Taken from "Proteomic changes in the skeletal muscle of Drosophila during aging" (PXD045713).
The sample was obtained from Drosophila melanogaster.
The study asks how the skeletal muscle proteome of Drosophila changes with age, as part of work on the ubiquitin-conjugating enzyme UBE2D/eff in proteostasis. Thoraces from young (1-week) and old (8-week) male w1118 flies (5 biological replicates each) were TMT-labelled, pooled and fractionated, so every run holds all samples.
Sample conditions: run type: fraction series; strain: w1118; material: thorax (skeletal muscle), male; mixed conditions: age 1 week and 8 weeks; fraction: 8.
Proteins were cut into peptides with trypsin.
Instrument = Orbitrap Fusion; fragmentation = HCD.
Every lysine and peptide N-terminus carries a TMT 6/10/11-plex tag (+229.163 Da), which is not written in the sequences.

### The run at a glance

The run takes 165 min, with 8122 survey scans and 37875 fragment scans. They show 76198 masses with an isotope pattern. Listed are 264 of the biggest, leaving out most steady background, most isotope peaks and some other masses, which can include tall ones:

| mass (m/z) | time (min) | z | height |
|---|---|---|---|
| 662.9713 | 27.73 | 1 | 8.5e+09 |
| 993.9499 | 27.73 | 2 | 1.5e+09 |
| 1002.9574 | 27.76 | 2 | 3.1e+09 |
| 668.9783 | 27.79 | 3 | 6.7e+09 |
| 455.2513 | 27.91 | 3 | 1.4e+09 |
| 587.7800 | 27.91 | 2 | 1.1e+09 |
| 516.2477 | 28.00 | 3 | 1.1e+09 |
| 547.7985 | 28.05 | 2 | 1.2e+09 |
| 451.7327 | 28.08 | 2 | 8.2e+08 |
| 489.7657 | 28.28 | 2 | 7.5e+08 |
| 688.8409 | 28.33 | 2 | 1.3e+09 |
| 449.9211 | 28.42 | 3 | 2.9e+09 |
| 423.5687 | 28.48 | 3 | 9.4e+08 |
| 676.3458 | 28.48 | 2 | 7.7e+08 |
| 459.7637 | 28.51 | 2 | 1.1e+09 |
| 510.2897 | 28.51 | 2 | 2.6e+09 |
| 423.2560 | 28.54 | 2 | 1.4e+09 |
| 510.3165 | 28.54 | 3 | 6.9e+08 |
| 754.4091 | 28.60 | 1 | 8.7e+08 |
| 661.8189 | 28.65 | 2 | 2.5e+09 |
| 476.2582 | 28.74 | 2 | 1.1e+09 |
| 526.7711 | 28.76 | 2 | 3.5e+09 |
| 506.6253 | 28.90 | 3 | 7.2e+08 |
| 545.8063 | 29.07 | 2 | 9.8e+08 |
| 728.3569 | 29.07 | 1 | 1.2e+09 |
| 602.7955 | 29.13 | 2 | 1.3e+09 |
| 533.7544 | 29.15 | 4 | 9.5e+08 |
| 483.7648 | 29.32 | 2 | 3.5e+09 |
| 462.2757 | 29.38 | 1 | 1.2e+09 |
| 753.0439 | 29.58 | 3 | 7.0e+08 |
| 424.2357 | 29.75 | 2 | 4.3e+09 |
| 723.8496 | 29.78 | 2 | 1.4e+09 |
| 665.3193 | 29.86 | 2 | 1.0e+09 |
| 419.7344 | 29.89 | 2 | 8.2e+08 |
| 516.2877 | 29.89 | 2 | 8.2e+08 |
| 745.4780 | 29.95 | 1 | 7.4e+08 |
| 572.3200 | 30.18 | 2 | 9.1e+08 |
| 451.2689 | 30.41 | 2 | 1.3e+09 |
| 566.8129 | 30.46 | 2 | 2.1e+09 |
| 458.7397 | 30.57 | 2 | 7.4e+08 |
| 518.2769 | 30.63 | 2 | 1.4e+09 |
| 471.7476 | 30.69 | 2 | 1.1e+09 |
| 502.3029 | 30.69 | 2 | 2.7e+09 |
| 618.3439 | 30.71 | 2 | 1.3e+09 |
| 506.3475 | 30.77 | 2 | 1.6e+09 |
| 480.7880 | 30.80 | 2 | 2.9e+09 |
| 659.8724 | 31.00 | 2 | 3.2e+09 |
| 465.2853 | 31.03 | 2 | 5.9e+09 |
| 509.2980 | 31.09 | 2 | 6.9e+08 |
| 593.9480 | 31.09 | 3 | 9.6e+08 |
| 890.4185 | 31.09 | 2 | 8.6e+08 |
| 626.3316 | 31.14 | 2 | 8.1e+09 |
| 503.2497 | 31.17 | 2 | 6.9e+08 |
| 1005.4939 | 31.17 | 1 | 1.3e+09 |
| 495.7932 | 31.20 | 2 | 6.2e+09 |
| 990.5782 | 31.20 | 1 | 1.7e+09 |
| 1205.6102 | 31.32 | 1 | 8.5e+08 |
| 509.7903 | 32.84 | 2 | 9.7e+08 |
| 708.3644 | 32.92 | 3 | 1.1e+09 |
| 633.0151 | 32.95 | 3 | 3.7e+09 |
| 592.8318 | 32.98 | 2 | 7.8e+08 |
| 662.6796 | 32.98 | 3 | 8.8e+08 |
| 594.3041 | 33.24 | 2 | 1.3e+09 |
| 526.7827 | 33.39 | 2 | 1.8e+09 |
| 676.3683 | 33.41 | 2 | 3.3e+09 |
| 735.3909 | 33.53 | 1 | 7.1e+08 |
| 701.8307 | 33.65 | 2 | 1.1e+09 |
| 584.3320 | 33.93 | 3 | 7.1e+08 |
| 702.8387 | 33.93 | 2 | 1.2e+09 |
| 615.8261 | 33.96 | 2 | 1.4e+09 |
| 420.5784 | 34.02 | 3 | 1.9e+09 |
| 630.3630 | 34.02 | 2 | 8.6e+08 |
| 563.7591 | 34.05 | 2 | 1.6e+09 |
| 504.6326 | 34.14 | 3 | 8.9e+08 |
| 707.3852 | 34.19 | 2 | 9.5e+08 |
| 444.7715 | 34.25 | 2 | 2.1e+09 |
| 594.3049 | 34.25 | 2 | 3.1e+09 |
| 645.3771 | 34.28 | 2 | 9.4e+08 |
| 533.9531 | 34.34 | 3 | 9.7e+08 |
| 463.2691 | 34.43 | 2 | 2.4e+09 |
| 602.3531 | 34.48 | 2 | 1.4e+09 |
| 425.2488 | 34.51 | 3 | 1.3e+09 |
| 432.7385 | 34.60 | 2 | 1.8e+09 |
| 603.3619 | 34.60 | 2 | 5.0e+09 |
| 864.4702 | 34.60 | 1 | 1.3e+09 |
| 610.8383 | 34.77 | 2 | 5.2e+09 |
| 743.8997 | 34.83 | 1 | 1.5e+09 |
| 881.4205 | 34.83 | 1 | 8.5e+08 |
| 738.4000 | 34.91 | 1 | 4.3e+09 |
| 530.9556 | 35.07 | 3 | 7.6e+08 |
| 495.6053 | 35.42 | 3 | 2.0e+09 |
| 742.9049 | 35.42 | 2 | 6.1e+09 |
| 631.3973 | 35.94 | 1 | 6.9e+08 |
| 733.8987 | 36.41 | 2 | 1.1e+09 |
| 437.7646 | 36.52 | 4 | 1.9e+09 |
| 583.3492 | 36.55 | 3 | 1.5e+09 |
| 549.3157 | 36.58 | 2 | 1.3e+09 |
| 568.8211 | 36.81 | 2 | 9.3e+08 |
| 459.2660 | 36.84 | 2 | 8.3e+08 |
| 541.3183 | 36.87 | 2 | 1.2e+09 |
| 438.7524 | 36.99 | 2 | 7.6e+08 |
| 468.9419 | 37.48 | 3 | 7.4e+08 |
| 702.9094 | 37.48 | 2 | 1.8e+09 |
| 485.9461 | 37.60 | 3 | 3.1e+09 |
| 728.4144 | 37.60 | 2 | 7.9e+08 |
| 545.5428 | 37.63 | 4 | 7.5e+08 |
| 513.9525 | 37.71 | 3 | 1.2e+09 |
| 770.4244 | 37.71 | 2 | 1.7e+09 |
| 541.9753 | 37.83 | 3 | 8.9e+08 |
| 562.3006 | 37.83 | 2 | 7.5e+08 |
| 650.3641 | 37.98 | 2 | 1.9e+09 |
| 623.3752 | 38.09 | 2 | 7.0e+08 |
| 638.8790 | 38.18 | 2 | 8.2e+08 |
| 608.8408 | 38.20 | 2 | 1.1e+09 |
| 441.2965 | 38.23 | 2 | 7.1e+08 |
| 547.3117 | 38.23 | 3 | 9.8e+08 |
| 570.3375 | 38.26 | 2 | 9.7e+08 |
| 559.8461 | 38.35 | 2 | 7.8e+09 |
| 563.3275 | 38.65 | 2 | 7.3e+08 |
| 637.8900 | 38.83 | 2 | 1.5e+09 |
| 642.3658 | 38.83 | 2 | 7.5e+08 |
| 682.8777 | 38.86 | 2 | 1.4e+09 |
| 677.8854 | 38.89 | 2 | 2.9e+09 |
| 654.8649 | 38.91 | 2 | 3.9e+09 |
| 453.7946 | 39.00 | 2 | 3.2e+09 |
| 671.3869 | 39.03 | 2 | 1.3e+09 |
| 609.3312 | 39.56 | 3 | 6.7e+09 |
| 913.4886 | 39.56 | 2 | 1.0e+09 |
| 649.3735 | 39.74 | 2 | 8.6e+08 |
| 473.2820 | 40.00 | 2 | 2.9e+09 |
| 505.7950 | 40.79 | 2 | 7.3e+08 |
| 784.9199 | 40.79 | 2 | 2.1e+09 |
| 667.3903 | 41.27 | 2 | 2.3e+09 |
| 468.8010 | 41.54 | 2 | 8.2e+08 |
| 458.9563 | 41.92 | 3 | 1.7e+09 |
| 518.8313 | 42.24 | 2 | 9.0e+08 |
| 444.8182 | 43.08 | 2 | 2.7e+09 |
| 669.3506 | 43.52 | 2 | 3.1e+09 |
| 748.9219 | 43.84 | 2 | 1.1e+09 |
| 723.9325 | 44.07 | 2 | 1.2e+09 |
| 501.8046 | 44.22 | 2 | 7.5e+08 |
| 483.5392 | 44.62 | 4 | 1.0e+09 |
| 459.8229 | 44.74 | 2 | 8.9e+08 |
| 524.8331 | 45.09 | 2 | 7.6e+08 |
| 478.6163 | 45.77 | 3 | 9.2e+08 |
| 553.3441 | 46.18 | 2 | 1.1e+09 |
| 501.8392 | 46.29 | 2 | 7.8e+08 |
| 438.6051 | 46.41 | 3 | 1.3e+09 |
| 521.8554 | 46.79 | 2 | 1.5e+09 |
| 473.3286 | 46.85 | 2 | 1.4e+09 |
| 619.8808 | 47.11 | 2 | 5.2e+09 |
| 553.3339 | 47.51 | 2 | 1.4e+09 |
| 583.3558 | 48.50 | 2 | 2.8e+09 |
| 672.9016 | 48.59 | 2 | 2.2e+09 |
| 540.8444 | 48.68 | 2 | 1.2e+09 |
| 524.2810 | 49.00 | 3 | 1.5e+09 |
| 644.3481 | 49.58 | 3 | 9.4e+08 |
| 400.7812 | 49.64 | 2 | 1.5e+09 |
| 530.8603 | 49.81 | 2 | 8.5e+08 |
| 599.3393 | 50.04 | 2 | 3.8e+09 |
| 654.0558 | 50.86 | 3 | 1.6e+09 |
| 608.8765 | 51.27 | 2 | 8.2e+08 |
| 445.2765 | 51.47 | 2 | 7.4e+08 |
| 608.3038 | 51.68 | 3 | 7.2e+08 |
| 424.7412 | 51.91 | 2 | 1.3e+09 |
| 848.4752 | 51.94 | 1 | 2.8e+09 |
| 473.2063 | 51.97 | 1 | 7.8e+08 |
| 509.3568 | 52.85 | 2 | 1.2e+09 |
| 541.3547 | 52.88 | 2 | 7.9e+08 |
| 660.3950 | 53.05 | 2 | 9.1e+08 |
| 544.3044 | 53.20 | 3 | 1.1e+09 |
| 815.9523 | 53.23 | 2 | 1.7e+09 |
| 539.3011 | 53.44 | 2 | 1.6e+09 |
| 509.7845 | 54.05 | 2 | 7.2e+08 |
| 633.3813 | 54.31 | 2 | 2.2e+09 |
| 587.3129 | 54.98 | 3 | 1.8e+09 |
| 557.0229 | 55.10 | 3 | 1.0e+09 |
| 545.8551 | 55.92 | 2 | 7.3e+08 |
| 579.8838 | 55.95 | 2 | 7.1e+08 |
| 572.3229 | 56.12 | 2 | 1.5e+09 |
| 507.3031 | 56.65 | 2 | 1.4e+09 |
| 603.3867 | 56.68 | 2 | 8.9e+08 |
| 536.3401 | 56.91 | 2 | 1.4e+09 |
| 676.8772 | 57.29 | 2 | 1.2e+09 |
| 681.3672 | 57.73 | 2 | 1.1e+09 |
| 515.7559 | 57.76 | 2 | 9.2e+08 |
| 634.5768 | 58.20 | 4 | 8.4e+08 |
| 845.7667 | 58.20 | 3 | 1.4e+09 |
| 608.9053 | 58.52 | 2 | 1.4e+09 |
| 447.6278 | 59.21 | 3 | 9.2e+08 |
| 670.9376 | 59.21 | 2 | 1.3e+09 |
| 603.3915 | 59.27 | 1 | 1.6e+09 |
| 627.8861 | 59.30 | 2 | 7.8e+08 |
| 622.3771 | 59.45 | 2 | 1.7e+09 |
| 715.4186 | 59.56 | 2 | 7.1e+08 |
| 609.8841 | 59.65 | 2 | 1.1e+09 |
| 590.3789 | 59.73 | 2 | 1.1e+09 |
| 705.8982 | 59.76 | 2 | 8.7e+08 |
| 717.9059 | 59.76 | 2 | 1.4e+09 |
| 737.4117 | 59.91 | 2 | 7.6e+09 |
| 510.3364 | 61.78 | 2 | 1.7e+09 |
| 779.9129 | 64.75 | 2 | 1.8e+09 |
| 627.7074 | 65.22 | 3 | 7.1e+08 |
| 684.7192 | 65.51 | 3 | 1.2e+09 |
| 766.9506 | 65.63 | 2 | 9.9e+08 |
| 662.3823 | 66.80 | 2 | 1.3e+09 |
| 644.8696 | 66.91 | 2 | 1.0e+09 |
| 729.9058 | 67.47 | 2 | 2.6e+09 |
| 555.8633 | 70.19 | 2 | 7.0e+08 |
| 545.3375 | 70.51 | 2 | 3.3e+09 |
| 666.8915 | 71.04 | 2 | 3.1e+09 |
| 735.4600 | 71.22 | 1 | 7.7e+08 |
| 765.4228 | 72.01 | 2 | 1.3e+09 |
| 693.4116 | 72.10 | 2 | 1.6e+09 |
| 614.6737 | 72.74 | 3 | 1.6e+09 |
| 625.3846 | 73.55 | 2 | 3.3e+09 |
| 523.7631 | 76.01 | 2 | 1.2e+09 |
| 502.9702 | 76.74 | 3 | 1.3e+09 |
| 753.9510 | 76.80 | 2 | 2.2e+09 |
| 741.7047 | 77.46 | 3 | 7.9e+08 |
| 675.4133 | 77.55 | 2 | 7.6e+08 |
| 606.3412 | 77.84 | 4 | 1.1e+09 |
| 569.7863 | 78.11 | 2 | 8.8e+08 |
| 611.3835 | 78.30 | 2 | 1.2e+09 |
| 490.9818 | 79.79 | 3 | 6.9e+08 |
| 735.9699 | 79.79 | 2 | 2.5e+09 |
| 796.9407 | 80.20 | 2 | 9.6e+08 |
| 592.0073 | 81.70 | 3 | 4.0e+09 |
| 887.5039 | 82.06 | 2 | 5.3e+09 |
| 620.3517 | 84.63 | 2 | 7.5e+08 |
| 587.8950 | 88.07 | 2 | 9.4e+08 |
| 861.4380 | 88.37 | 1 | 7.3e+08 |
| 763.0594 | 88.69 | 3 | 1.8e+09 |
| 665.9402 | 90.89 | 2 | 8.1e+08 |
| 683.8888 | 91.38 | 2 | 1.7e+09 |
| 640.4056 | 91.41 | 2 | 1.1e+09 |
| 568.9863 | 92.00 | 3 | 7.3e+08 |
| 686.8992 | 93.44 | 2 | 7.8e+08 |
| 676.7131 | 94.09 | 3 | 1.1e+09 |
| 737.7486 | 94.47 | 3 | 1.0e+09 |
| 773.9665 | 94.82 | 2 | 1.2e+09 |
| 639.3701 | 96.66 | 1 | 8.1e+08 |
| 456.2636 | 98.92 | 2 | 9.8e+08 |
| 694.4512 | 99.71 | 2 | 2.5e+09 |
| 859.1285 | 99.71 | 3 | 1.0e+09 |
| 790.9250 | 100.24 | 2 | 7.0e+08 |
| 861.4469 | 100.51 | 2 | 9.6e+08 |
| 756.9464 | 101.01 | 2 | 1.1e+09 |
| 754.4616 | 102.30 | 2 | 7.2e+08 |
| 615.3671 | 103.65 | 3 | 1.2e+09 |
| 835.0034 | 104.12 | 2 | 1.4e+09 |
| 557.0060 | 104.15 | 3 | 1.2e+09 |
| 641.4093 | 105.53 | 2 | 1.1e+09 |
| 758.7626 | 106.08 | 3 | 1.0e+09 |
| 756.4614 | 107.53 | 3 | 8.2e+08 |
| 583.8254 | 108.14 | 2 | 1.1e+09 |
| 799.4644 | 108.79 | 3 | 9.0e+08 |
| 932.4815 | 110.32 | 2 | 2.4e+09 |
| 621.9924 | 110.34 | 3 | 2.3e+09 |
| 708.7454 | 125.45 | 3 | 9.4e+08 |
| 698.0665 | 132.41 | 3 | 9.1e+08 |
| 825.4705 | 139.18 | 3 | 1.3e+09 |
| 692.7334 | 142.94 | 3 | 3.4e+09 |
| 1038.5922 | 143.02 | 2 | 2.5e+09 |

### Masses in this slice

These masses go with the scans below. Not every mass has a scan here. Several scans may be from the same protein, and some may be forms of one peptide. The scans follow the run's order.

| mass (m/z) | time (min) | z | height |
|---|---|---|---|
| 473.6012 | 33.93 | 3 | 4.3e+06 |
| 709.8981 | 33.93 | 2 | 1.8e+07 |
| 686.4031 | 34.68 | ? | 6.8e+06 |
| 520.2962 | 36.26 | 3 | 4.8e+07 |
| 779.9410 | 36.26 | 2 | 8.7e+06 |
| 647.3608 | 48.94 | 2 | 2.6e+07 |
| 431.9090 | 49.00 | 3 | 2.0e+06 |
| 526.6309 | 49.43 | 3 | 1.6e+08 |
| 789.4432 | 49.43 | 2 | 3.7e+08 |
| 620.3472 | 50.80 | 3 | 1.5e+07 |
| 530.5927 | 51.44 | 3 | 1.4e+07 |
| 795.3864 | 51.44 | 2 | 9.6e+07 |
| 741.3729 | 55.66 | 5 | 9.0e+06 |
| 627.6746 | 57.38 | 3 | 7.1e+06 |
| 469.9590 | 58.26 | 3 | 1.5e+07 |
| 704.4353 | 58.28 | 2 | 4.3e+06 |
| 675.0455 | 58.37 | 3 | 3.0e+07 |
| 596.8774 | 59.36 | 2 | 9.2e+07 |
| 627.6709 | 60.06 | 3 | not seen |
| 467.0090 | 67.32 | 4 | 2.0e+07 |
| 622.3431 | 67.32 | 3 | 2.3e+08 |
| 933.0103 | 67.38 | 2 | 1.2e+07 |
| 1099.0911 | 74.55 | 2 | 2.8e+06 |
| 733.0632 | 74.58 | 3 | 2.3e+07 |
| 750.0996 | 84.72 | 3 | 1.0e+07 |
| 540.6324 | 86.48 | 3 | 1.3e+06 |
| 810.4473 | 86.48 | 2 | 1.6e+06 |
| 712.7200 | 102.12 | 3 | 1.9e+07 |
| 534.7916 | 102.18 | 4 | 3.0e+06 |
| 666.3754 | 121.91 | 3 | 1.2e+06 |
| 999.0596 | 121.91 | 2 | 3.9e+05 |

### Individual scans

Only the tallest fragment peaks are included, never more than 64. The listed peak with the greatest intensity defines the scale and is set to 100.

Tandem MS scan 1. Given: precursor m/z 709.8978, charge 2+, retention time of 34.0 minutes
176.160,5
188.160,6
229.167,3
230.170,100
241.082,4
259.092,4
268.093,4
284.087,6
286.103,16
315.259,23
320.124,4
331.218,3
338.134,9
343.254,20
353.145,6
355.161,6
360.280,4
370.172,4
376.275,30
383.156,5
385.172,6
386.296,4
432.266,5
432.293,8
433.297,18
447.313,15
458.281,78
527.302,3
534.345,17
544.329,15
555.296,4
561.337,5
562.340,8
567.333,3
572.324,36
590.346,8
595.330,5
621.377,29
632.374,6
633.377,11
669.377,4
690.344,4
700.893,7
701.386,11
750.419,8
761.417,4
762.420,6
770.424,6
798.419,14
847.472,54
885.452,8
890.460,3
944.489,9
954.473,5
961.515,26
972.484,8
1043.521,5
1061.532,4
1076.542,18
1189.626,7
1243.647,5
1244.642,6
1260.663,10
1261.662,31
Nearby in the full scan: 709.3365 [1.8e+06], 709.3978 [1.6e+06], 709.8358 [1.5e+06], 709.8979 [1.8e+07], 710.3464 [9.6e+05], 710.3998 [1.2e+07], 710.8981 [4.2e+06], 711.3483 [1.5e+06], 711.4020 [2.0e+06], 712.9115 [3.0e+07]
Peptide call: IDNPESSAK
Reliability: confident, 99%
Ion assignments: 230.170: cleaved tag, 315.259: a1, 343.254: b1, 376.275: y1, 447.313: y2, 458.281: b2, 534.345: y3, 544.329: a3, 555.296: b3-NH3, 572.324: b3, 621.377: y4, 669.377: b4, 700.893: precursor-H2O++, 701.386: precursor-NH3++, 750.419: y5, 770.424: a5, 798.419: b5, 847.472: y6, 885.452: b6, 944.489: y7-NH3, 954.473: b7-H2O, 961.515: y7, 972.484: b7, 1043.521: b8, 1076.542: y8

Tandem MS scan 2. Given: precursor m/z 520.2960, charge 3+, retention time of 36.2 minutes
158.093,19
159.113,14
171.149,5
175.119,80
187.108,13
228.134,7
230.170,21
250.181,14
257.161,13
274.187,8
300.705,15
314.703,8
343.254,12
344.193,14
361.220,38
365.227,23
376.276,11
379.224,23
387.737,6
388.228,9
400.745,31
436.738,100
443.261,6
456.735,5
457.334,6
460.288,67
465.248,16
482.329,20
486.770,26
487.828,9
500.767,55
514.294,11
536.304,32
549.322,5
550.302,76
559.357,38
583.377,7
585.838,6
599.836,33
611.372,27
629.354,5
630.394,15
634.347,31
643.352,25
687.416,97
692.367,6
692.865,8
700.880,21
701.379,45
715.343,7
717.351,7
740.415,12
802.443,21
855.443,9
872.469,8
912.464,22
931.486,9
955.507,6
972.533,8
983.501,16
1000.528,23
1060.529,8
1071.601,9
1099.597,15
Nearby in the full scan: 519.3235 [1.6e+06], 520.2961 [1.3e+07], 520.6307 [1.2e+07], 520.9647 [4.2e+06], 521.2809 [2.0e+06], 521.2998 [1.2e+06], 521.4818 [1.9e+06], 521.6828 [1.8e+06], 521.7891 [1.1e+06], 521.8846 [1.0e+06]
Peptide call: LREEDGAVVSVR
Reliability: confident, 99%
Ion assignments: 158.093: y1-NH3, 159.113: internal VS-CO, 175.119: y1, 187.108: internal VS, 228.134: internal GAV, 230.170: cleaved tag, 250.181: b2++, 257.161: y2-NH3, 274.187: y2, 314.703: b3++, 343.254: b1, 344.193: y3-NH3, 361.220: y3, 379.224: b4++, 436.738: b5++, 443.261: y4-NH3, 456.735: b6-NH3++, 460.288: y4, 465.248: b6++, 482.329: b2-NH3, 500.767: b7++, 514.294: precursor-H2O+++, 550.302: b8++, 559.357: y5, 599.836: b9++, 611.372: b3-NH3, 630.394: y6, 634.347: b10-H2O++, 643.352: b10++, 687.416: y7, 740.415: b4-NH3, 802.443: y8, 855.443: b5-NH3, 872.469: b5, 912.464: b6-NH3, 931.486: y9, 972.533: a7, 983.501: b7-NH3, 1000.528: b7, 1060.529: y10, 1071.601: a8, 1099.597: b8

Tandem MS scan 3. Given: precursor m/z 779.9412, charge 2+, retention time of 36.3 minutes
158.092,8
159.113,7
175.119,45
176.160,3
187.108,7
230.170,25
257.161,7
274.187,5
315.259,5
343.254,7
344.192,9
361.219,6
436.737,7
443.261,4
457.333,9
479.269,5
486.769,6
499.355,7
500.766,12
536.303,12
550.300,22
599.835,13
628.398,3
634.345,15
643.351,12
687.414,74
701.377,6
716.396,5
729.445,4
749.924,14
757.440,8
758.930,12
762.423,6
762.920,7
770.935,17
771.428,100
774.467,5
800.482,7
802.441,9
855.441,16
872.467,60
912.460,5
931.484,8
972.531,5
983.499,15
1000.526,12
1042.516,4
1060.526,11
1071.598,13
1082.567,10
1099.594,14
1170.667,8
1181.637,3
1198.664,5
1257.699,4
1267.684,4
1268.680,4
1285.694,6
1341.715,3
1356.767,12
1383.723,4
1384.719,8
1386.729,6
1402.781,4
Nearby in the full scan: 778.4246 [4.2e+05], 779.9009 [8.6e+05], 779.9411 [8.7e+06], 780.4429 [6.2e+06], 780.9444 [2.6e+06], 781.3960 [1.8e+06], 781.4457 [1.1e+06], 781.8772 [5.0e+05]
The same neutral mass as scan 2, in a different charge state and at about the same time. Shared peaks include that scan's b10++, y1, y2, y3, y7, y8, y9 and y10.
Peptide call: LREEDGAVVSVR
Reliability: confident, 99%
Ion assignments: 158.092: y1-NH3, 159.113: internal VS-CO, 175.119: y1, 187.108: internal VS, 230.170: cleaved tag, 257.161: y2-NH3, 274.187: y2, 315.259: a1, 343.254: b1, 344.192: y3-NH3, 361.219: y3, 443.261: y4-NH3, 499.355: b2, 500.766: b7++, 550.300: b8++, 599.835: b9++, 628.398: b3, 634.345: b10-H2O++, 643.351: b10++, 687.414: y7, 729.445: a4, 757.440: b4, 770.935: precursor-H2O++, 771.428: precursor-NH3++, 802.441: y8, 855.441: b5-NH3, 872.467: b5, 912.460: b6-NH3, 931.484: y9, 972.531: a7, 983.499: b7-NH3, 1000.526: b7, 1042.516: y10-H2O, 1060.526: y10, 1071.598: a8, 1082.567: b8-NH3, 1099.594: b8, 1170.667: a9, 1181.637: b9-NH3, 1198.664: b9, 1257.699: a10, 1267.684: b10-H2O, 1268.680: b10-H2O isotope, 1285.694: b10

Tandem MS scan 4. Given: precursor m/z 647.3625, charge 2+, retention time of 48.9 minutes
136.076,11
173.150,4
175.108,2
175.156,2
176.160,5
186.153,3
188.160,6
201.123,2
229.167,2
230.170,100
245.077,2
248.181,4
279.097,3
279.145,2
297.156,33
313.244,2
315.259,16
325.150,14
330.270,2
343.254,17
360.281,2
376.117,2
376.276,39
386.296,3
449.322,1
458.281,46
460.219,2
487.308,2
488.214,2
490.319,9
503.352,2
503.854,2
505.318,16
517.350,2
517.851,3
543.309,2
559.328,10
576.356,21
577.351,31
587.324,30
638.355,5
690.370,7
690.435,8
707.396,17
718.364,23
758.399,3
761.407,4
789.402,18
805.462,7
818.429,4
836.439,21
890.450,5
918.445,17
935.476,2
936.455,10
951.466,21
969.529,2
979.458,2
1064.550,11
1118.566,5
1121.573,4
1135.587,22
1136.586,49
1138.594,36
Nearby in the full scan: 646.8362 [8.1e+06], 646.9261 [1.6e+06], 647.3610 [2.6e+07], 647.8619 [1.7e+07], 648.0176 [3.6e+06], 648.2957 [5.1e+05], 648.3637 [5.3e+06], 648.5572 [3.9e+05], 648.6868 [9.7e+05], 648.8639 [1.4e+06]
Peptide call: LDEMAEK
Reliability: confident, 99%
Ion assignments: 230.170: cleaved tag, 245.077: internal DE, 315.259: a1, 343.254: b1, 376.117: internal DEM, 376.276: y1, 458.281: b2, 487.308: y2-H2O, 505.318: y2, 559.328: a3, 576.356: y3, 587.324: b3, 638.355: precursor-H2O++, 690.370: y4-NH3, 707.396: y4, 718.364: b4, 761.407: a5, 789.402: b5, 818.429: y5-H2O, 836.439: y5, 890.450: a6, 918.445: b6, 951.466: y6

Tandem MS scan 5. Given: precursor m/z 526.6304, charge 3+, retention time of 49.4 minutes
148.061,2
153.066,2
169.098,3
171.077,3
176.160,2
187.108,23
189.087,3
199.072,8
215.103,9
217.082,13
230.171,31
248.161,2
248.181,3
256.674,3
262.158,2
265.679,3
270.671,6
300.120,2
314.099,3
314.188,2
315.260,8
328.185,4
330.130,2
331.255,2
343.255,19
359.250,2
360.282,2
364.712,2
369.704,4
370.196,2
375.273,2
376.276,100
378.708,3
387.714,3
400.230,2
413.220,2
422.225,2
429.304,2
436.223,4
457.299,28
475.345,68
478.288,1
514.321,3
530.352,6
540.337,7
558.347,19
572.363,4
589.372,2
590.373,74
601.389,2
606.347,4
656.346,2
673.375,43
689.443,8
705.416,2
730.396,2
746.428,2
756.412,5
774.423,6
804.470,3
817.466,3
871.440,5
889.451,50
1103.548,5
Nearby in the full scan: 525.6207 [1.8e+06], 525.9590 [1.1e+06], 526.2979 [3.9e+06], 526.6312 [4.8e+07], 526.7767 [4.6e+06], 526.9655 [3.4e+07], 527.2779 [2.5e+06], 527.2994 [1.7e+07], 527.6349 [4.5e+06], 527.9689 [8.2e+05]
Peptide call: LNTDTDVDVK
Reliability: confident, 99%
Ion assignments: 187.108: internal DV-CO, 189.087: internal TD-CO, 199.072: internal TD-H2O, 215.103: internal DV, 217.082: internal TD, 230.171: cleaved tag, 315.260: a1, 330.130: internal DVD, 343.255: b1, 359.250: y1-NH3, 376.276: y1, 429.304: a2, 457.299: b2, 475.345: y2, 530.352: a3, 540.337: b3-H2O, 558.347: b3, 572.363: y3-H2O, 590.373: y3, 656.346: b4-NH3, 673.375: b4, 689.443: y4, 746.428: a5, 756.412: b5-H2O, 774.423: b5, 804.470: y5, 871.440: b6-H2O, 889.451: b6, 1103.548: b8

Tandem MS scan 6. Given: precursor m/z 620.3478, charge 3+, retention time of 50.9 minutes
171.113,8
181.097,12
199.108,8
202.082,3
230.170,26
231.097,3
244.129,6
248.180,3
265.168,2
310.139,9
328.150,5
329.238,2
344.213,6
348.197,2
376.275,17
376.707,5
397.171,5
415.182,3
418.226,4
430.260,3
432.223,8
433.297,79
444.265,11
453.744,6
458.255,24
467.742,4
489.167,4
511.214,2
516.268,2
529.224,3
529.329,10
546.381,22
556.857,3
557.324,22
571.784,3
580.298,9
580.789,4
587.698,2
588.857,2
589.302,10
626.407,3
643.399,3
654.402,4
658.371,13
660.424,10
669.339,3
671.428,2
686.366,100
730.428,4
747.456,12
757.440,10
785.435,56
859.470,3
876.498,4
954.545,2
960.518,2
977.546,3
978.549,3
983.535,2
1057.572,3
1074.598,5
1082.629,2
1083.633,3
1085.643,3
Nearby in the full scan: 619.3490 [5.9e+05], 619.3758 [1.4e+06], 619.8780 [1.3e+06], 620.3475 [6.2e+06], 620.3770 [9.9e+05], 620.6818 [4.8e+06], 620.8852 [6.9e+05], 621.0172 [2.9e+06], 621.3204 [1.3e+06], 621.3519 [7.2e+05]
Peptide call: NNVEVPTESNLGK
Reliability: confident, 99%
Ion assignments: 171.113: internal LG, 181.097: internal PT-H2O, 199.108: internal PT, 202.082: internal SN, 230.170: cleaved tag, 231.097: internal TE, 310.139: internal PTE-H2O, 328.150: internal PTE, 344.213: b1, 376.275: y1, 415.182: internal PTES, 430.260: a2, 433.297: y2, 458.255: b2, 529.224: internal PTESN, 529.329: a3, 546.381: y3, 557.324: b3, 643.399: y4-NH3, 658.371: a4, 660.424: y4, 669.339: b4-NH3, 686.366: b4, 730.428: y5-NH3, 747.456: y5, 757.440: a5, 785.435: b5, 859.470: y6-NH3, 876.498: y6, 960.518: y7-NH3, 977.546: y7, 978.549: y7 isotope, 983.535: b7, 1057.572: y8-NH3, 1074.598: y8

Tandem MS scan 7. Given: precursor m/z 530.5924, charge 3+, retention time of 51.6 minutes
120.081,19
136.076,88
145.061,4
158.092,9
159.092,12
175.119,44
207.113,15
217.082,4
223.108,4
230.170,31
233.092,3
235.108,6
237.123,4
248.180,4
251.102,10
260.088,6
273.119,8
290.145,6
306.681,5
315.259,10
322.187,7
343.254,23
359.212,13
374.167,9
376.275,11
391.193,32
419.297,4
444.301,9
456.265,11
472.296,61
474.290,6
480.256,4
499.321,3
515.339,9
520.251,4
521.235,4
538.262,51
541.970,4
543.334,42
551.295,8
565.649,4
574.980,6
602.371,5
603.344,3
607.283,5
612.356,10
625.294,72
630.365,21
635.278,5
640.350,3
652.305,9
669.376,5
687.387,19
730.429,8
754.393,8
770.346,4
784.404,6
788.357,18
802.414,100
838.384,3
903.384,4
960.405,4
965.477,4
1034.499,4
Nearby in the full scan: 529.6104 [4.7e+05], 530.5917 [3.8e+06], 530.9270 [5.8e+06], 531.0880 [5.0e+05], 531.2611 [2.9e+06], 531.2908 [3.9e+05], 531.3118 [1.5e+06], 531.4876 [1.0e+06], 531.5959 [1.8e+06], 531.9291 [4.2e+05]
Peptide call: LEASGDYSFTDR
Reliability: confident, 99%
Ion assignments: 120.081: immonium F, 136.076: immonium Y, 145.061: internal SG, 158.092: y1-NH3, 175.119: y1, 207.113: internal SF-CO, 217.082: internal TD, 223.108: internal YS-CO, 230.170: cleaved tag, 233.092: internal YS-H2O, 235.108: internal SF, 251.102: internal YS, 260.088: internal SGD, 273.119: y2-NH3, 290.145: y2, 315.259: a1, 343.254: b1, 374.167: y3-NH3, 391.193: y3, 444.301: a2, 472.296: b2, 515.339: a3, 520.251: y4-H2O, 521.235: y4-NH3, 538.262: y4, 543.334: b3, 602.371: a4, 607.283: y5-H2O, 612.356: b4-H2O, 625.294: y5, 630.365: b4, 669.376: b5-H2O, 687.387: b5, 770.346: y6-H2O, 784.404: b6-H2O, 788.357: y6, 802.414: b6, 903.384: y7, 960.405: y8, 965.477: b7, 1034.499: b8-H2O
Likely interfering peptide: EPPSNWNSEFR/3 at m/z 531.26, with 322.187: y2, 456.265: b2, 640.350: b4, 652.305: y5, 754.393: b5, 838.384: y6

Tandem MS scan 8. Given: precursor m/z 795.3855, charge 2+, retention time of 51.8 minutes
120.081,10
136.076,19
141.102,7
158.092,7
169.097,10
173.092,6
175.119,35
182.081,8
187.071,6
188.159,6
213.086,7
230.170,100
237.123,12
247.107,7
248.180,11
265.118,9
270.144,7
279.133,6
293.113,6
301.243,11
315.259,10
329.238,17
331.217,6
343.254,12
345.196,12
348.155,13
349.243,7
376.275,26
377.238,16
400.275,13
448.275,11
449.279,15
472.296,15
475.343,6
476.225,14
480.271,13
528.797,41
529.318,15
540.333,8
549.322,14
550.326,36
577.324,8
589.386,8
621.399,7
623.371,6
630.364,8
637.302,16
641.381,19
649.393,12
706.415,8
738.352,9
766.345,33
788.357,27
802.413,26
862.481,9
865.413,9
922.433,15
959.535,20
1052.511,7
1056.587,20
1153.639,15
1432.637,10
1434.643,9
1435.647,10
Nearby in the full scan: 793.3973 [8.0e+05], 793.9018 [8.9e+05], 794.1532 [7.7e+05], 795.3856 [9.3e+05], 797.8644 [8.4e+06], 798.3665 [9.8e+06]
Same neutral mass as scan 7, at another charge and at about the same time. The peaks in common include that scan's b1, b2, b4, b6, y1 and y6.
Peptide call: LEASGDYSFTDR
Reliability: confident, 99%
Ion assignments: 120.081: immonium F, 136.076: immonium Y, 158.092: y1-NH3, 175.119: y1, 230.170: cleaved tag, 315.259: a1, 343.254: b1, 472.296: b2, 630.364: b4, 788.357: y6, 802.413: b6, 1052.511: b8

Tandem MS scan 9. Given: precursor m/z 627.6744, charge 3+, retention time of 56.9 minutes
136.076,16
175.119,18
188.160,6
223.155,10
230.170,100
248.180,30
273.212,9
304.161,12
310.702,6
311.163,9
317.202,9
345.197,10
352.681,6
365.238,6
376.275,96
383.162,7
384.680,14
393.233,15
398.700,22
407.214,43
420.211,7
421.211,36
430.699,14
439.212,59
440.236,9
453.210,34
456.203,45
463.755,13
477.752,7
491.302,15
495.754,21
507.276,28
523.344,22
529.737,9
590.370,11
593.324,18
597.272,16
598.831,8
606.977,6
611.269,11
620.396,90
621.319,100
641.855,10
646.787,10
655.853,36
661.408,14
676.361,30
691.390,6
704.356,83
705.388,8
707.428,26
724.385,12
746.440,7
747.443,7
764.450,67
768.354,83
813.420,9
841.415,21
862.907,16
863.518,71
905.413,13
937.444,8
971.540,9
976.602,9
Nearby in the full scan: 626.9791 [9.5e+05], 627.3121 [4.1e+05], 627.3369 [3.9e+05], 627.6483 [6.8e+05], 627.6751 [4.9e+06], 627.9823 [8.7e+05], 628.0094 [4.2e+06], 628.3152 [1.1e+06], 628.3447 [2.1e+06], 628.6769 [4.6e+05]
Peptide call: YNNM[Oxidation]HIVGSPFK
Reliability: confident, 99%
Ion assignments: 136.076: immonium Y, 230.170: cleaved tag, 310.702: y3++, 365.238: a1, 376.275: y1, 393.233: b1, 453.210: b5++, 507.276: b2, 523.344: y2, 593.324: a3, 620.396: y3, 621.319: b3, 704.356: b4-CH4SO, 707.428: y4, 746.440: y5-H2O, 764.450: y5, 768.354: b4, 841.415: b5-CH4SO, 863.518: y6, 905.413: b5, 976.602: y7

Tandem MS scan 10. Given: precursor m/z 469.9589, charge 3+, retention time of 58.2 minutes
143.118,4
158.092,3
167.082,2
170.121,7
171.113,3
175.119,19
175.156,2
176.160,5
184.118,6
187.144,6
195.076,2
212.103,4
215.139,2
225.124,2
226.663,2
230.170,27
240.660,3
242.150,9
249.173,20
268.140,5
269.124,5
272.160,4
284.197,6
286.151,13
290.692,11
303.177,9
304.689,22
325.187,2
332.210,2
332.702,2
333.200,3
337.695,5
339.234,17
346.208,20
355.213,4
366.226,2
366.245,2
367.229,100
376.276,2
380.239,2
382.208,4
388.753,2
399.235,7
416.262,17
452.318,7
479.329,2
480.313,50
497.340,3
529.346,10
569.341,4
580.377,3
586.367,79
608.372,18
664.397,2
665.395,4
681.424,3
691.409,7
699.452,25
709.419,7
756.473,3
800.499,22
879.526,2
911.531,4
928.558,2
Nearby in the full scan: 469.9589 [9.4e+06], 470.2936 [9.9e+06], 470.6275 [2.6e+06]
Peptide call: HLQTLGLLQR
Reliability: confident, 99%
Ion assignments: 143.118: internal LG-CO, 158.092: y1-NH3, 171.113: internal LG, 175.119: y1, 184.118: b1++, 187.144: internal TL-CO, 215.139: internal TL, 230.170: cleaved tag, 240.660: b2++, 242.150: internal LQ, 272.160: internal TLG, 284.197: internal LGL, 286.151: y2-NH3, 303.177: y2, 304.689: b3++, 339.234: a1, 346.208: b4-H2O++, 355.213: b4++, 367.229: b1, 399.235: y3-NH3, 416.262: y3, 452.318: a2, 480.313: b2, 529.346: y4, 569.341: y5-NH3, 580.377: a3, 586.367: y5, 608.372: b3, 681.424: a4, 691.409: b4-H2O, 699.452: y6, 709.419: b4, 800.499: y7, 879.526: b6, 911.531: y8-NH3, 928.558: y8

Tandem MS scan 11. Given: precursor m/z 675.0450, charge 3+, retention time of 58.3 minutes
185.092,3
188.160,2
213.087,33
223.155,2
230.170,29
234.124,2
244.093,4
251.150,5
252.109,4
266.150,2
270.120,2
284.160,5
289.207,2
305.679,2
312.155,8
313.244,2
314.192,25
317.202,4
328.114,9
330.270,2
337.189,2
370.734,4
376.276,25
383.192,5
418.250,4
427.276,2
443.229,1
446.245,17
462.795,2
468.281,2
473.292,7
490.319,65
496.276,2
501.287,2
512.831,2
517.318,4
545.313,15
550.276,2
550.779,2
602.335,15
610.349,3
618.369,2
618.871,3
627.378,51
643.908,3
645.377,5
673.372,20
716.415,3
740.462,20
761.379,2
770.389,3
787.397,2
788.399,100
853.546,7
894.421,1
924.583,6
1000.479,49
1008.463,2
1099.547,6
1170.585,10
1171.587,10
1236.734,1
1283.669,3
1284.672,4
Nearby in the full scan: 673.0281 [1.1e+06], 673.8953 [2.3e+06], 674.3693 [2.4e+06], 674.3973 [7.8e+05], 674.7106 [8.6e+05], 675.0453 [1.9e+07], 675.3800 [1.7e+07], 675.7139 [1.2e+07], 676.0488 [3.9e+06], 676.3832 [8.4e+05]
Peptide call: SEVGADPDVALLHNK
Reliability: confident, 99%
Ion assignments: 185.092: internal DP-CO, 213.087: internal DP, 223.155: internal LH-CO, 230.170: cleaved tag, 244.093: internal GAD, 251.150: internal LH, 252.109: internal HN, 289.207: a1, 305.679: y3-NH3++, 312.155: internal PDV, 314.192: y3++, 317.202: b1, 328.114: internal DPD, 370.734: y4++, 376.276: y1, 383.192: internal PDVA, 418.250: a2, 427.276: y5++, 446.245: b2, 462.795: y6++, 473.292: y2-NH3, 490.319: y2, 496.276: internal PDVAL, 517.318: a3, 545.313: b3, 602.335: b4, 610.349: y3-NH3, 618.369: y9++, 618.871: y9++ isotope, 627.378: y3, 645.377: a5, 673.372: b5, 740.462: y4, 770.389: b6-H2O, 788.399: b6, 853.546: y5, 924.583: y6, 1000.479: b8, 1099.547: b9, 1170.585: b10, 1171.587: b10 isotope, 1283.669: b11, 1284.672: b11 isotope

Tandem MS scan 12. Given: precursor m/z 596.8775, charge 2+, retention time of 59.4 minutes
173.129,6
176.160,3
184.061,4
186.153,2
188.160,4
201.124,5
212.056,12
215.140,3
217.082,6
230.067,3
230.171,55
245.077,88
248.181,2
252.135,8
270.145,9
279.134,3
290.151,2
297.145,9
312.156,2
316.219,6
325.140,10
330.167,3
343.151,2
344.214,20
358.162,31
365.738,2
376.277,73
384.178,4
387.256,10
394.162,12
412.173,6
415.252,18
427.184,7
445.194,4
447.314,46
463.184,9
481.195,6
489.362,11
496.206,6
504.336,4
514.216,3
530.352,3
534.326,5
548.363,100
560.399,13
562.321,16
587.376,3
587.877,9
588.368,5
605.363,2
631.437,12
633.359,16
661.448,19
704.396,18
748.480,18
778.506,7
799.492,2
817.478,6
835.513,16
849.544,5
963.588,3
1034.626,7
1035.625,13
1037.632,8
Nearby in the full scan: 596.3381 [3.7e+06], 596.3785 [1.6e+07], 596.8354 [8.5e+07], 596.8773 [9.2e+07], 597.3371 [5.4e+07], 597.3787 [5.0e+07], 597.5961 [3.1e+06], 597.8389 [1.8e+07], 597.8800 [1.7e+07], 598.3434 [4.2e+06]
Peptide call: NAFAAIK
Reliability: confident, 99%
Ion assignments: 230.171: cleaved tag, 290.151: internal AFA, 316.219: y4++, 344.214: b1, 376.277: y1, 387.256: a2, 415.252: b2, 489.362: y2, 534.326: a3, 560.399: y3, 562.321: b3, 587.877: precursor-H2O++, 588.368: precursor-NH3++, 605.363: a4, 631.437: y4, 633.359: b4, 704.396: b5, 778.506: y5, 817.478: b6, 849.544: y6

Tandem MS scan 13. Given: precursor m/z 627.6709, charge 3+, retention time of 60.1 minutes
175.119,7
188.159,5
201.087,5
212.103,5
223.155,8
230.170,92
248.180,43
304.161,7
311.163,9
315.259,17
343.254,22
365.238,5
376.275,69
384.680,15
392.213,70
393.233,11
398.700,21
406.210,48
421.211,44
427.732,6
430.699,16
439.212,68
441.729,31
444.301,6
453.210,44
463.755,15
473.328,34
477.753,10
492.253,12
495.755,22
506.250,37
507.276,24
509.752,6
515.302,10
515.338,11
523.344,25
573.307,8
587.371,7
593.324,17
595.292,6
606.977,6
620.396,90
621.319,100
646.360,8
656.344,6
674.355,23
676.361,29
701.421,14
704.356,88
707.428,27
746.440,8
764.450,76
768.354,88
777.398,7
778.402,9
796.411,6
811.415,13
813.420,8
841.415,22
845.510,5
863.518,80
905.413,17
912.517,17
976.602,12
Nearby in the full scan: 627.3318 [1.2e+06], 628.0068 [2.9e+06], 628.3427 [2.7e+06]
Same precursor as scan 9, but 3 min later. Shared peaks include that scan's b5++, y1, y2, y3, y4, y5, y6 and y7.
Peptide call: YNNM[Oxidation]HIVGSPFK
Reliability: probable, 90%
Ion assignments: 230.170: cleaved tag, 365.238: a1, 376.275: y1, 393.233: b1, 453.210: b5++, 507.276: b2, 509.752: b6++, 523.344: y2, 593.324: a3, 620.396: y3, 621.319: b3, 704.356: b4-CH4SO, 707.428: y4, 746.440: y5-H2O, 764.450: y5, 768.354: b4, 841.415: b5-CH4SO, 845.510: y6-H2O, 863.518: y6, 905.413: b5, 976.602: y7

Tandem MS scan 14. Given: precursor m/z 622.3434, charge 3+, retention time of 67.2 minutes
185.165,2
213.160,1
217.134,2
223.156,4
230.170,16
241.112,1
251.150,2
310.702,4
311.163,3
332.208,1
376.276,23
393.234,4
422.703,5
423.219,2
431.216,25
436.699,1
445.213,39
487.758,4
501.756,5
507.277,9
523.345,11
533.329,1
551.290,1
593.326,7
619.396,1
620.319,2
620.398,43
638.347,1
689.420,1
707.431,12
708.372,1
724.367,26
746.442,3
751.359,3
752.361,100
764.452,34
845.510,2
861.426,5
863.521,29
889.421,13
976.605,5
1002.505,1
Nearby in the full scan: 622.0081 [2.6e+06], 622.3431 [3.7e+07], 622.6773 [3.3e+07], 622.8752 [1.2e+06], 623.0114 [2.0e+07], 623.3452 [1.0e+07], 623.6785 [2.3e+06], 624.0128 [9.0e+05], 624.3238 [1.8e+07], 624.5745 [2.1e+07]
Against scan 13, the neutral mass is about 15.98 Da lighter. The peaks in common include scan 13's b2, y1, y2, y3, y4, y5, y6 and y7. Shifted by that mass, divided by the ion's charge: that scan's b4 to 752.361, b5 to 889.421, b5++ to 445.213, b6++ to 501.756.
Peptide call: YNNMHIVGSPFK
Reliability: confident, 99%
Ion assignments: 185.165: internal IV-CO, 213.160: internal IV, 223.156: internal HI-CO, 230.170: cleaved tag, 251.150: internal HI, 310.702: y3++, 376.276: y1, 393.234: b1, 436.699: b5-NH3++, 445.213: b5++, 501.756: b6++, 507.277: b2, 523.345: y2, 551.290: b7++, 593.326: a3, 620.398: y3, 689.420: y4-H2O, 707.431: y4, 724.367: a4, 746.442: y5-H2O, 752.361: b4, 764.452: y5, 845.510: y6-H2O, 861.426: a5, 863.521: y6, 889.421: b5, 976.605: y7, 1002.505: b6

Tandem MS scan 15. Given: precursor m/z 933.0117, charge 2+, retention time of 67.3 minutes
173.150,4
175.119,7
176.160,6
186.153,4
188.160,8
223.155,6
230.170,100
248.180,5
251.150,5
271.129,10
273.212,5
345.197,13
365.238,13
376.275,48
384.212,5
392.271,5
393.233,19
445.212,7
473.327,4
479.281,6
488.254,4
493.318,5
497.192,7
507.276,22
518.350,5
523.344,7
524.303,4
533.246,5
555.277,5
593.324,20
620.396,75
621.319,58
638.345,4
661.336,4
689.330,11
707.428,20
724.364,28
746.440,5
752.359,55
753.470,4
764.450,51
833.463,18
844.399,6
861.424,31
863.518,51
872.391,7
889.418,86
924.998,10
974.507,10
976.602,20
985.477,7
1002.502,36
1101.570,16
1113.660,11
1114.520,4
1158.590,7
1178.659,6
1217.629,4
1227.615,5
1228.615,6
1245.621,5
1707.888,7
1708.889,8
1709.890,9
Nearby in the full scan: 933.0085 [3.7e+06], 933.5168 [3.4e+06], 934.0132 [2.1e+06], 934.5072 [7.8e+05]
Same neutral mass as scan 14, in a different charge state and at about the same time. Recurring here: that scan's b6, y1, y2, y3, y4, y5, y6 and y7.
Peptide call: YNNMHIVGSPFK
Reliability: confident, 99%
Ion assignments: 223.155: internal HI-CO, 230.170: cleaved tag, 251.150: internal HI, 365.238: a1, 376.275: y1, 393.233: b1, 479.281: a2, 497.192: internal NNMH, 507.276: b2, 523.344: y2, 593.324: a3, 620.396: y3, 621.319: b3, 707.428: y4, 724.364: a4, 746.440: y5-H2O, 752.359: b4, 764.450: y5, 861.424: a5, 863.518: y6, 872.391: b5-NH3, 889.418: b5, 974.507: a6, 976.602: y7, 985.477: b6-NH3, 1002.502: b6, 1101.570: b7, 1113.660: y8, 1158.590: b8, 1217.629: a9, 1227.615: b9-H2O, 1228.615: b9-H2O isotope, 1245.621: b9

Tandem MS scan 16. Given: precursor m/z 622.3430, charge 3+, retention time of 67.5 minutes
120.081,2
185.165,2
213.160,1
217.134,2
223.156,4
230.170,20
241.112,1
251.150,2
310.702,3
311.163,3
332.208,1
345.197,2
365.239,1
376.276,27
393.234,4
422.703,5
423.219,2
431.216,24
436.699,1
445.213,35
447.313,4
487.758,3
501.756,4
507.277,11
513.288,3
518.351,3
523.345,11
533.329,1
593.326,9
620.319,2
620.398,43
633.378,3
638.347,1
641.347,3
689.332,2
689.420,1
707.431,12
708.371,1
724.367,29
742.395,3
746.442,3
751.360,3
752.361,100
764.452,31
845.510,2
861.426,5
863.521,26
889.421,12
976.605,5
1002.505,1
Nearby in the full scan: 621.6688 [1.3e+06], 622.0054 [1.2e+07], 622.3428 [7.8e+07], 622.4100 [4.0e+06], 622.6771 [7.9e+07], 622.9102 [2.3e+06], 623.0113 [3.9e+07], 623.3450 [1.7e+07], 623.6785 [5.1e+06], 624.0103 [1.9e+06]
Same precursor as scan 14 and at about the same time. Shared peaks include scan 14's y1, y2, y3, y3++, y4, y5, y6 and y7.
Peptide call: YNNMHIVGSPFK
Reliability: confident, 99%
Ion assignments: 120.081: immonium F, 185.165: internal IV-CO, 213.160: internal IV, 223.156: internal HI-CO, 230.170: cleaved tag, 251.150: internal HI, 310.702: y3++, 365.239: a1, 376.276: y1, 393.234: b1, 436.699: b5-NH3++, 445.213: b5++, 501.756: b6++, 507.277: b2, 523.345: y2, 593.326: a3, 620.398: y3, 689.420: y4-H2O, 707.431: y4, 724.367: a4, 746.442: y5-H2O, 752.361: b4, 764.452: y5, 845.510: y6-H2O, 861.426: a5, 863.521: y6, 889.421: b5, 976.605: y7, 1002.505: b6

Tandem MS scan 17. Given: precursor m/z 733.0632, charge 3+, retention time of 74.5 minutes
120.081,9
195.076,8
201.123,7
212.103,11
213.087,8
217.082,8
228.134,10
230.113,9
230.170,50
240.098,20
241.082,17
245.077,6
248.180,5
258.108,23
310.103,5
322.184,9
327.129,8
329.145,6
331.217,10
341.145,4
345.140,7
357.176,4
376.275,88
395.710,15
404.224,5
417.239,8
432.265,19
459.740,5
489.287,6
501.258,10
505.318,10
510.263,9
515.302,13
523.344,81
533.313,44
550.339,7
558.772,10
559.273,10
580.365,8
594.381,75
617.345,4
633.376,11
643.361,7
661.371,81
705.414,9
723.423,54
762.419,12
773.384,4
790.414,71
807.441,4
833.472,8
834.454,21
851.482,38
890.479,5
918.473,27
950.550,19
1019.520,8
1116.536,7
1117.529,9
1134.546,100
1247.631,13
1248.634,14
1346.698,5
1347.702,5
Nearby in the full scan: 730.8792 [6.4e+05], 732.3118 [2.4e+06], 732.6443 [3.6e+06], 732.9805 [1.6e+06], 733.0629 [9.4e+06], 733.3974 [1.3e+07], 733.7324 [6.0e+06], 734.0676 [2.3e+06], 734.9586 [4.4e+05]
Peptide call: TTTQEQTDIVQEAFK
Reliability: confident, 99%
Ion assignments: 120.081: immonium F, 212.103: internal TQ-H2O, 217.082: internal TD, 228.134: internal VQ, 230.113: internal TQ, 230.170: cleaved tag, 240.098: internal QE-H2O, 258.108: internal QE, 327.129: internal QTD-H2O, 329.145: internal QEA, 331.217: b1, 345.140: internal QTD, 357.176: internal VQE, 376.275: y1, 417.239: y5-H2O++, 432.265: b2, 505.318: a3, 515.302: b3-H2O, 523.344: y2, 533.313: b3, 594.381: y3, 633.376: a4, 643.361: b4-H2O, 661.371: b4, 705.414: y4-H2O, 723.423: y4, 762.419: a5, 773.384: b5-NH3, 790.414: b5, 833.472: y5-H2O, 834.454: y5-NH3, 851.482: y5, 890.479: a6, 918.473: b6, 950.550: y6, 1019.520: b7, 1116.536: b8-H2O, 1117.529: b8-NH3, 1134.546: b8, 1247.631: b9, 1248.634: b9 isotope, 1346.698: b10, 1347.702: b10 isotope

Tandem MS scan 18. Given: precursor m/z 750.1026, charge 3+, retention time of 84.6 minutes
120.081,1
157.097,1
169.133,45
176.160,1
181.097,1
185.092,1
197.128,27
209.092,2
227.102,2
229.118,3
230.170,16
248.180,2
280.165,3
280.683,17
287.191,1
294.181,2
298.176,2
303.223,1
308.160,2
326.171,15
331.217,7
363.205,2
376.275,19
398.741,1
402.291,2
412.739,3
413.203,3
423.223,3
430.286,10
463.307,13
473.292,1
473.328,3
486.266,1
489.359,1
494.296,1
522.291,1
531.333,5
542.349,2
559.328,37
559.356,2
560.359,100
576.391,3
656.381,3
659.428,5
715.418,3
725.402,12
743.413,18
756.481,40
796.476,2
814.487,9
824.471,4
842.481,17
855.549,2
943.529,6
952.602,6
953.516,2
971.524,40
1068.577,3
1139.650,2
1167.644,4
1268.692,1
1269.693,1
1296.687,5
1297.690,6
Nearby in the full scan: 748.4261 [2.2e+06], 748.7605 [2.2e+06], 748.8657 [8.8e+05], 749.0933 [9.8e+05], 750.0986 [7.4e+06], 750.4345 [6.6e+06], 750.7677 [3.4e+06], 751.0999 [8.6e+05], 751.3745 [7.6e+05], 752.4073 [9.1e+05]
Peptide call: TVEPSVEPVEPVPVPSK
Reliability: confident, 99%
Ion assignments: 157.097: internal PS-CO, 169.133: internal PV-CO, 185.092: internal PS, 197.128: internal PV, 209.092: internal EP-H2O, 227.102: internal EP, 229.118: internal VE, 230.170: cleaved tag, 280.683: y3++, 294.181: internal PVP, 303.223: a1, 308.160: internal VEP-H2O, 326.171: internal VEP, 331.217: b1, 376.275: y1, 402.291: a2, 413.203: internal VEPS, 423.223: internal PVEP, 430.286: b2, 463.307: y2, 522.291: internal PVEPV, 531.333: a3, 542.349: y3-H2O, 559.328: b3, 560.359: y3, 656.381: b4, 659.428: y4, 715.418: a5, 725.402: b5-H2O, 743.413: b5, 756.481: y5, 814.487: a6, 824.471: b6-H2O, 842.481: b6, 855.549: y6, 943.529: a7, 952.602: y7, 953.516: b7-H2O, 971.524: b7, 1068.577: b8, 1139.650: a9, 1167.644: b9, 1268.692: a10, 1269.693: a10 isotope, 1296.687: b10, 1297.690: b10 isotope

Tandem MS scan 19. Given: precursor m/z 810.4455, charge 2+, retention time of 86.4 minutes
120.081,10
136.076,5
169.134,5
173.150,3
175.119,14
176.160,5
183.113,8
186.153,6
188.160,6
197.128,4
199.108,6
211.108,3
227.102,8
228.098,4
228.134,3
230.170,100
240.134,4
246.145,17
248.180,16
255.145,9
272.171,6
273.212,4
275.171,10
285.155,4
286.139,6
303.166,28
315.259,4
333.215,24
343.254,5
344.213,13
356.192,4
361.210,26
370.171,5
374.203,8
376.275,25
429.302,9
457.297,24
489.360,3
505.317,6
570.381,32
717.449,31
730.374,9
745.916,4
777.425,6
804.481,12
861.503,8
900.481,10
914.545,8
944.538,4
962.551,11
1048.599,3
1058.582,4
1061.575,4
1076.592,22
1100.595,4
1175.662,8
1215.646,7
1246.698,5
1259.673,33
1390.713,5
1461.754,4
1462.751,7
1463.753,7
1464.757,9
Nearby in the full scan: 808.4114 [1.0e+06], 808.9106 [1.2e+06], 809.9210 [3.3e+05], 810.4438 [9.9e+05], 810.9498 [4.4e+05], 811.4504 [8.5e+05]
Peptide call: MPTGNIGISFTPR
Reliability: confident, 99%
Ion assignments: 120.081: immonium F, 175.119: y1, 230.170: cleaved tag, 255.145: y2-NH3, 272.171: y2, 285.155: internal GNI, 333.215: a1, 356.192: y3-NH3, 361.210: b1, 370.171: internal PTGN, 730.374: b5, 777.425: y7, 900.481: b7, 1061.575: y10, 1100.595: b9, 1259.673: y12

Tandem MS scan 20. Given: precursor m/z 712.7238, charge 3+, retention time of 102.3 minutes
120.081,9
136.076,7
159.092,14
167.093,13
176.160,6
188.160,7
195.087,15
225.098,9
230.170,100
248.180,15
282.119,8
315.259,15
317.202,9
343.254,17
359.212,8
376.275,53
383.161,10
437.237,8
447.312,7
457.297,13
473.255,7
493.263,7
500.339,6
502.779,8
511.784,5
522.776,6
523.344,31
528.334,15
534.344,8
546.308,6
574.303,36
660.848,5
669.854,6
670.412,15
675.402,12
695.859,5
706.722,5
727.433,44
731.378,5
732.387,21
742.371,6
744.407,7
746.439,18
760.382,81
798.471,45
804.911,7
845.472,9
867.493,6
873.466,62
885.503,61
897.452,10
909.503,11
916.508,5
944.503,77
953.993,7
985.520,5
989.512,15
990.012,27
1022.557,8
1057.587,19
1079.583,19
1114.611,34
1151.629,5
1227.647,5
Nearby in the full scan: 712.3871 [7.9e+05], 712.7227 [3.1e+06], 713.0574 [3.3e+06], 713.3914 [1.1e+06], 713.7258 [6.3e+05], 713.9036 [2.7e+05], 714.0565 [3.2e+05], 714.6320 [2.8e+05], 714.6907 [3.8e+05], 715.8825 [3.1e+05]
Peptide call: EGGTWLAIGHSAGFFK
Reliability: confident, 99%
Ion assignments: 120.081: immonium F, 159.092: immonium W, 167.093: internal GH-CO, 195.087: internal GH, 225.098: internal HS, 230.170: cleaved tag, 282.119: internal GHS, 359.212: b1, 376.275: y1, 473.255: b3, 502.779: y7-H2O++, 511.784: y7++, 523.344: y2, 546.308: a4, 574.303: b4, 660.848: b11-H2O++, 669.854: b11++, 670.412: y3, 706.722: precursor-H2O+++, 727.433: y4, 732.387: a5, 742.371: b5-H2O, 760.382: b5, 798.471: y5, 845.472: a6, 867.493: y6-H2O, 873.466: b6, 885.503: y6, 916.508: a7, 944.503: b7, 1022.557: y7, 1057.587: b8, 1079.583: y8, 1114.611: b9

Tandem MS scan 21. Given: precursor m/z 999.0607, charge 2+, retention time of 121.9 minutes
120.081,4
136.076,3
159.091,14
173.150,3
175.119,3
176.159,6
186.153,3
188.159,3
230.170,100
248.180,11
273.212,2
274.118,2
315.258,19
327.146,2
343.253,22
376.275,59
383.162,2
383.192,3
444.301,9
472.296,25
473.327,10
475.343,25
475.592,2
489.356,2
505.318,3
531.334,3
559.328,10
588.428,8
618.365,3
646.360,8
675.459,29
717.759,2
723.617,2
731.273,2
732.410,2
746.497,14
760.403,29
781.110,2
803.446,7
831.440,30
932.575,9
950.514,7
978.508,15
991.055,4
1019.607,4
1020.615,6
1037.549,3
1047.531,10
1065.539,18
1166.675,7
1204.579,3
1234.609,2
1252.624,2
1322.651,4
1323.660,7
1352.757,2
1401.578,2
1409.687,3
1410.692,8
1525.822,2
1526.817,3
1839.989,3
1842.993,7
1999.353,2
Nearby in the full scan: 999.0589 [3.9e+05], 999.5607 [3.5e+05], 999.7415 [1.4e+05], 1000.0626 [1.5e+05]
Peptide call: LESSNAFSWASLVK
Reliability: confident, 99%
Ion assignments: 120.081: immonium F, 159.091: immonium W, 230.170: cleaved tag, 274.118: internal SW, 315.258: a1, 343.253: b1, 376.275: y1, 444.301: a2, 472.296: b2, 475.343: y2, 531.334: a3, 559.328: b3, 588.428: y3, 618.365: a4, 646.360: b4, 675.459: y4, 732.410: a5, 746.497: y5, 760.403: b5, 803.446: a6, 831.440: b6, 932.575: y6, 950.514: a7, 978.508: b7, 1019.607: y7, 1037.549: a8, 1047.531: b8-H2O, 1065.539: b8, 1166.675: y8, 1322.651: b10, 1409.687: b11, 1525.822: y12, 1526.817: y12 isotope

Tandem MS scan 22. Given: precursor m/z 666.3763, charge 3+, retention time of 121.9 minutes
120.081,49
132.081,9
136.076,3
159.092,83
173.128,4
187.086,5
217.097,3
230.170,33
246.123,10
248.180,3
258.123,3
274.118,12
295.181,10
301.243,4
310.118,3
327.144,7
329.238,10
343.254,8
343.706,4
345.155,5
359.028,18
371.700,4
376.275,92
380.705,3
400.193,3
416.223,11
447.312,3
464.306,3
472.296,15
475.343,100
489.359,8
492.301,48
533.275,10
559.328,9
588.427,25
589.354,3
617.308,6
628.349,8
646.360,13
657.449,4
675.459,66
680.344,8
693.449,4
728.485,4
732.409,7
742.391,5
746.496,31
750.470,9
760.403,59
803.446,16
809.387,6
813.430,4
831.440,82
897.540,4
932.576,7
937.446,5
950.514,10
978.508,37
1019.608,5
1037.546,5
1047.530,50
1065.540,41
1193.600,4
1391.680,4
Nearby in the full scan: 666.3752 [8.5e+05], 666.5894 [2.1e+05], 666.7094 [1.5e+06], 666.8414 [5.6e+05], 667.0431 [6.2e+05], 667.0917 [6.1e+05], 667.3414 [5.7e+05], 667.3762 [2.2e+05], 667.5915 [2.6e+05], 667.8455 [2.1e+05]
The same neutral mass as scan 21, in a different charge state and at about the same time. Shared peaks include scan 21's b8, y1, y2, y3, y4, y5, y6 and y7.
Peptide call: LESSNAFSWASLVK
Reliability: confident, 99%
Ion assignments: 120.081: immonium F, 159.092: immonium W, 230.170: cleaved tag, 246.123: internal SW-CO, 258.123: internal WA, 274.118: internal SW, 327.144: internal SWA-H2O, 343.254: b1, 345.155: internal SWA, 376.275: y1, 472.296: b2, 475.343: y2, 559.328: b3, 588.427: y3, 628.349: b4-H2O, 646.360: b4, 657.449: y4-H2O, 675.459: y4, 728.485: y5-H2O, 732.409: a5, 742.391: b5-H2O, 746.496: y5, 760.403: b5, 803.446: a6, 813.430: b6-H2O, 831.440: b6, 932.576: y6, 950.514: a7, 978.508: b7, 1019.608: y7, 1037.546: a8, 1047.530: b8-H2O, 1065.540: b8, 1391.680: b11-H2O

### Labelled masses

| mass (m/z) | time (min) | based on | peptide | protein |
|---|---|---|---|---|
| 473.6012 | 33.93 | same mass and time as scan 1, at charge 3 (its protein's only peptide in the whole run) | IDNPESSAK | Su(var)205 (rests on one peptide) |
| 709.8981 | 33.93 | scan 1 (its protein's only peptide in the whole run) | IDNPESSAK | Su(var)205 (rests on one peptide) |
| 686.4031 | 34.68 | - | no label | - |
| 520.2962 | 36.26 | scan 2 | LREEDGAVVSVR | Pfas |
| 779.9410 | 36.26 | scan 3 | LREEDGAVVSVR | Pfas |
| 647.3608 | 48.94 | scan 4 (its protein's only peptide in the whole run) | LDEMAEK | Cyp4p1 (or a close relative) (rests on one peptide) |
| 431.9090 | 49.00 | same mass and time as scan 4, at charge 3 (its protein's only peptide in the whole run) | LDEMAEK | Cyp4p1 (or a close relative) (rests on one peptide) |
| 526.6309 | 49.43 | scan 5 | LNTDTDVDVK | Pp2A-29B |
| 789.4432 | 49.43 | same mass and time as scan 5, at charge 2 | LNTDTDVDVK | Pp2A-29B |
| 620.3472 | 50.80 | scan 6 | NNVEVPTESNLGK | Msp300 |
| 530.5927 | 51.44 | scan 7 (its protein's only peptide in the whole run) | LEASGDYSFTDR | Rpn12 (rests on one peptide) |
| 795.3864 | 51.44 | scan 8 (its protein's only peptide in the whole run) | LEASGDYSFTDR | Rpn12 (rests on one peptide) |
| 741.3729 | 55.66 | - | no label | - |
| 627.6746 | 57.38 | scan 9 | YNNM[Oxidation]HIVGSPFK | cher |
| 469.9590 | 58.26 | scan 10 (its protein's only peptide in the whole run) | HLQTLGLLQR | Ance-3 (rests on one peptide) |
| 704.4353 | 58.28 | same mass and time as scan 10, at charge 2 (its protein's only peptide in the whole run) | HLQTLGLLQR | Ance-3 (rests on one peptide) |
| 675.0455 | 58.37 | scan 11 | SEVGADPDVALLHNK | Pfas |
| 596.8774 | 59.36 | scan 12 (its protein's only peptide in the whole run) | NAFAAIK | Hrs (rests on one peptide) |
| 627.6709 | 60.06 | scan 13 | YNNM[Oxidation]HIVGSPFK | cher |
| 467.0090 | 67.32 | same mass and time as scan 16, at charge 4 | YNNMHIVGSPFK | cher |
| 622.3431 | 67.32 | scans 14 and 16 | YNNMHIVGSPFK | cher |
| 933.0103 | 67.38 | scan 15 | YNNMHIVGSPFK | cher |
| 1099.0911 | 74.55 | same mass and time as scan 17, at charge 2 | TTTQEQTDIVQEAFK | MetRS |
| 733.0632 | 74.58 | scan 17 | TTTQEQTDIVQEAFK | MetRS |
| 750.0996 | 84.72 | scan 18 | TVEPSVEPVEPVPVPSK | Msp300 |
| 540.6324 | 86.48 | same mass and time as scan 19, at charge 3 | MPTGNIGISFTPR | cher |
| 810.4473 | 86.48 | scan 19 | MPTGNIGISFTPR | cher |
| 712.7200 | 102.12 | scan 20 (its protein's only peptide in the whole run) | EGGTWLAIGHSAGFFK | Tango2 (rests on one peptide) |
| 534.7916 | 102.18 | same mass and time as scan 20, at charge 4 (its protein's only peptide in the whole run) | EGGTWLAIGHSAGFFK | Tango2 (rests on one peptide) |
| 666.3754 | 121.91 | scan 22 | LESSNAFSWASLVK | Msp300 |
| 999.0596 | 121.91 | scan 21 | LESSNAFSWASLVK | Msp300 |

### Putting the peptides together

- Scans 2, 3 and 11: 2 peptides of Phosphoribosylformylglycinamidine synthase (Pfas, P35421). These scans cover residues 24-35 and 1197-1211 of its 1354 residues.
- Scans 6, 18, 21 and 22: 3 peptides of Muscle-specific protein 300 kDa, isoform G (Msp300, M9MRJ4). These scans cover residues 1250-1266, 3869-3882 and 5081-5093 of its 13540 residues.
- Scans 9, 13, 14, 15, 16 and 19: 2 peptides of Filamin-A (cher, Q9VEN1). These scans cover residues 1566-1578 and 2065-2076 of its 2210 residues.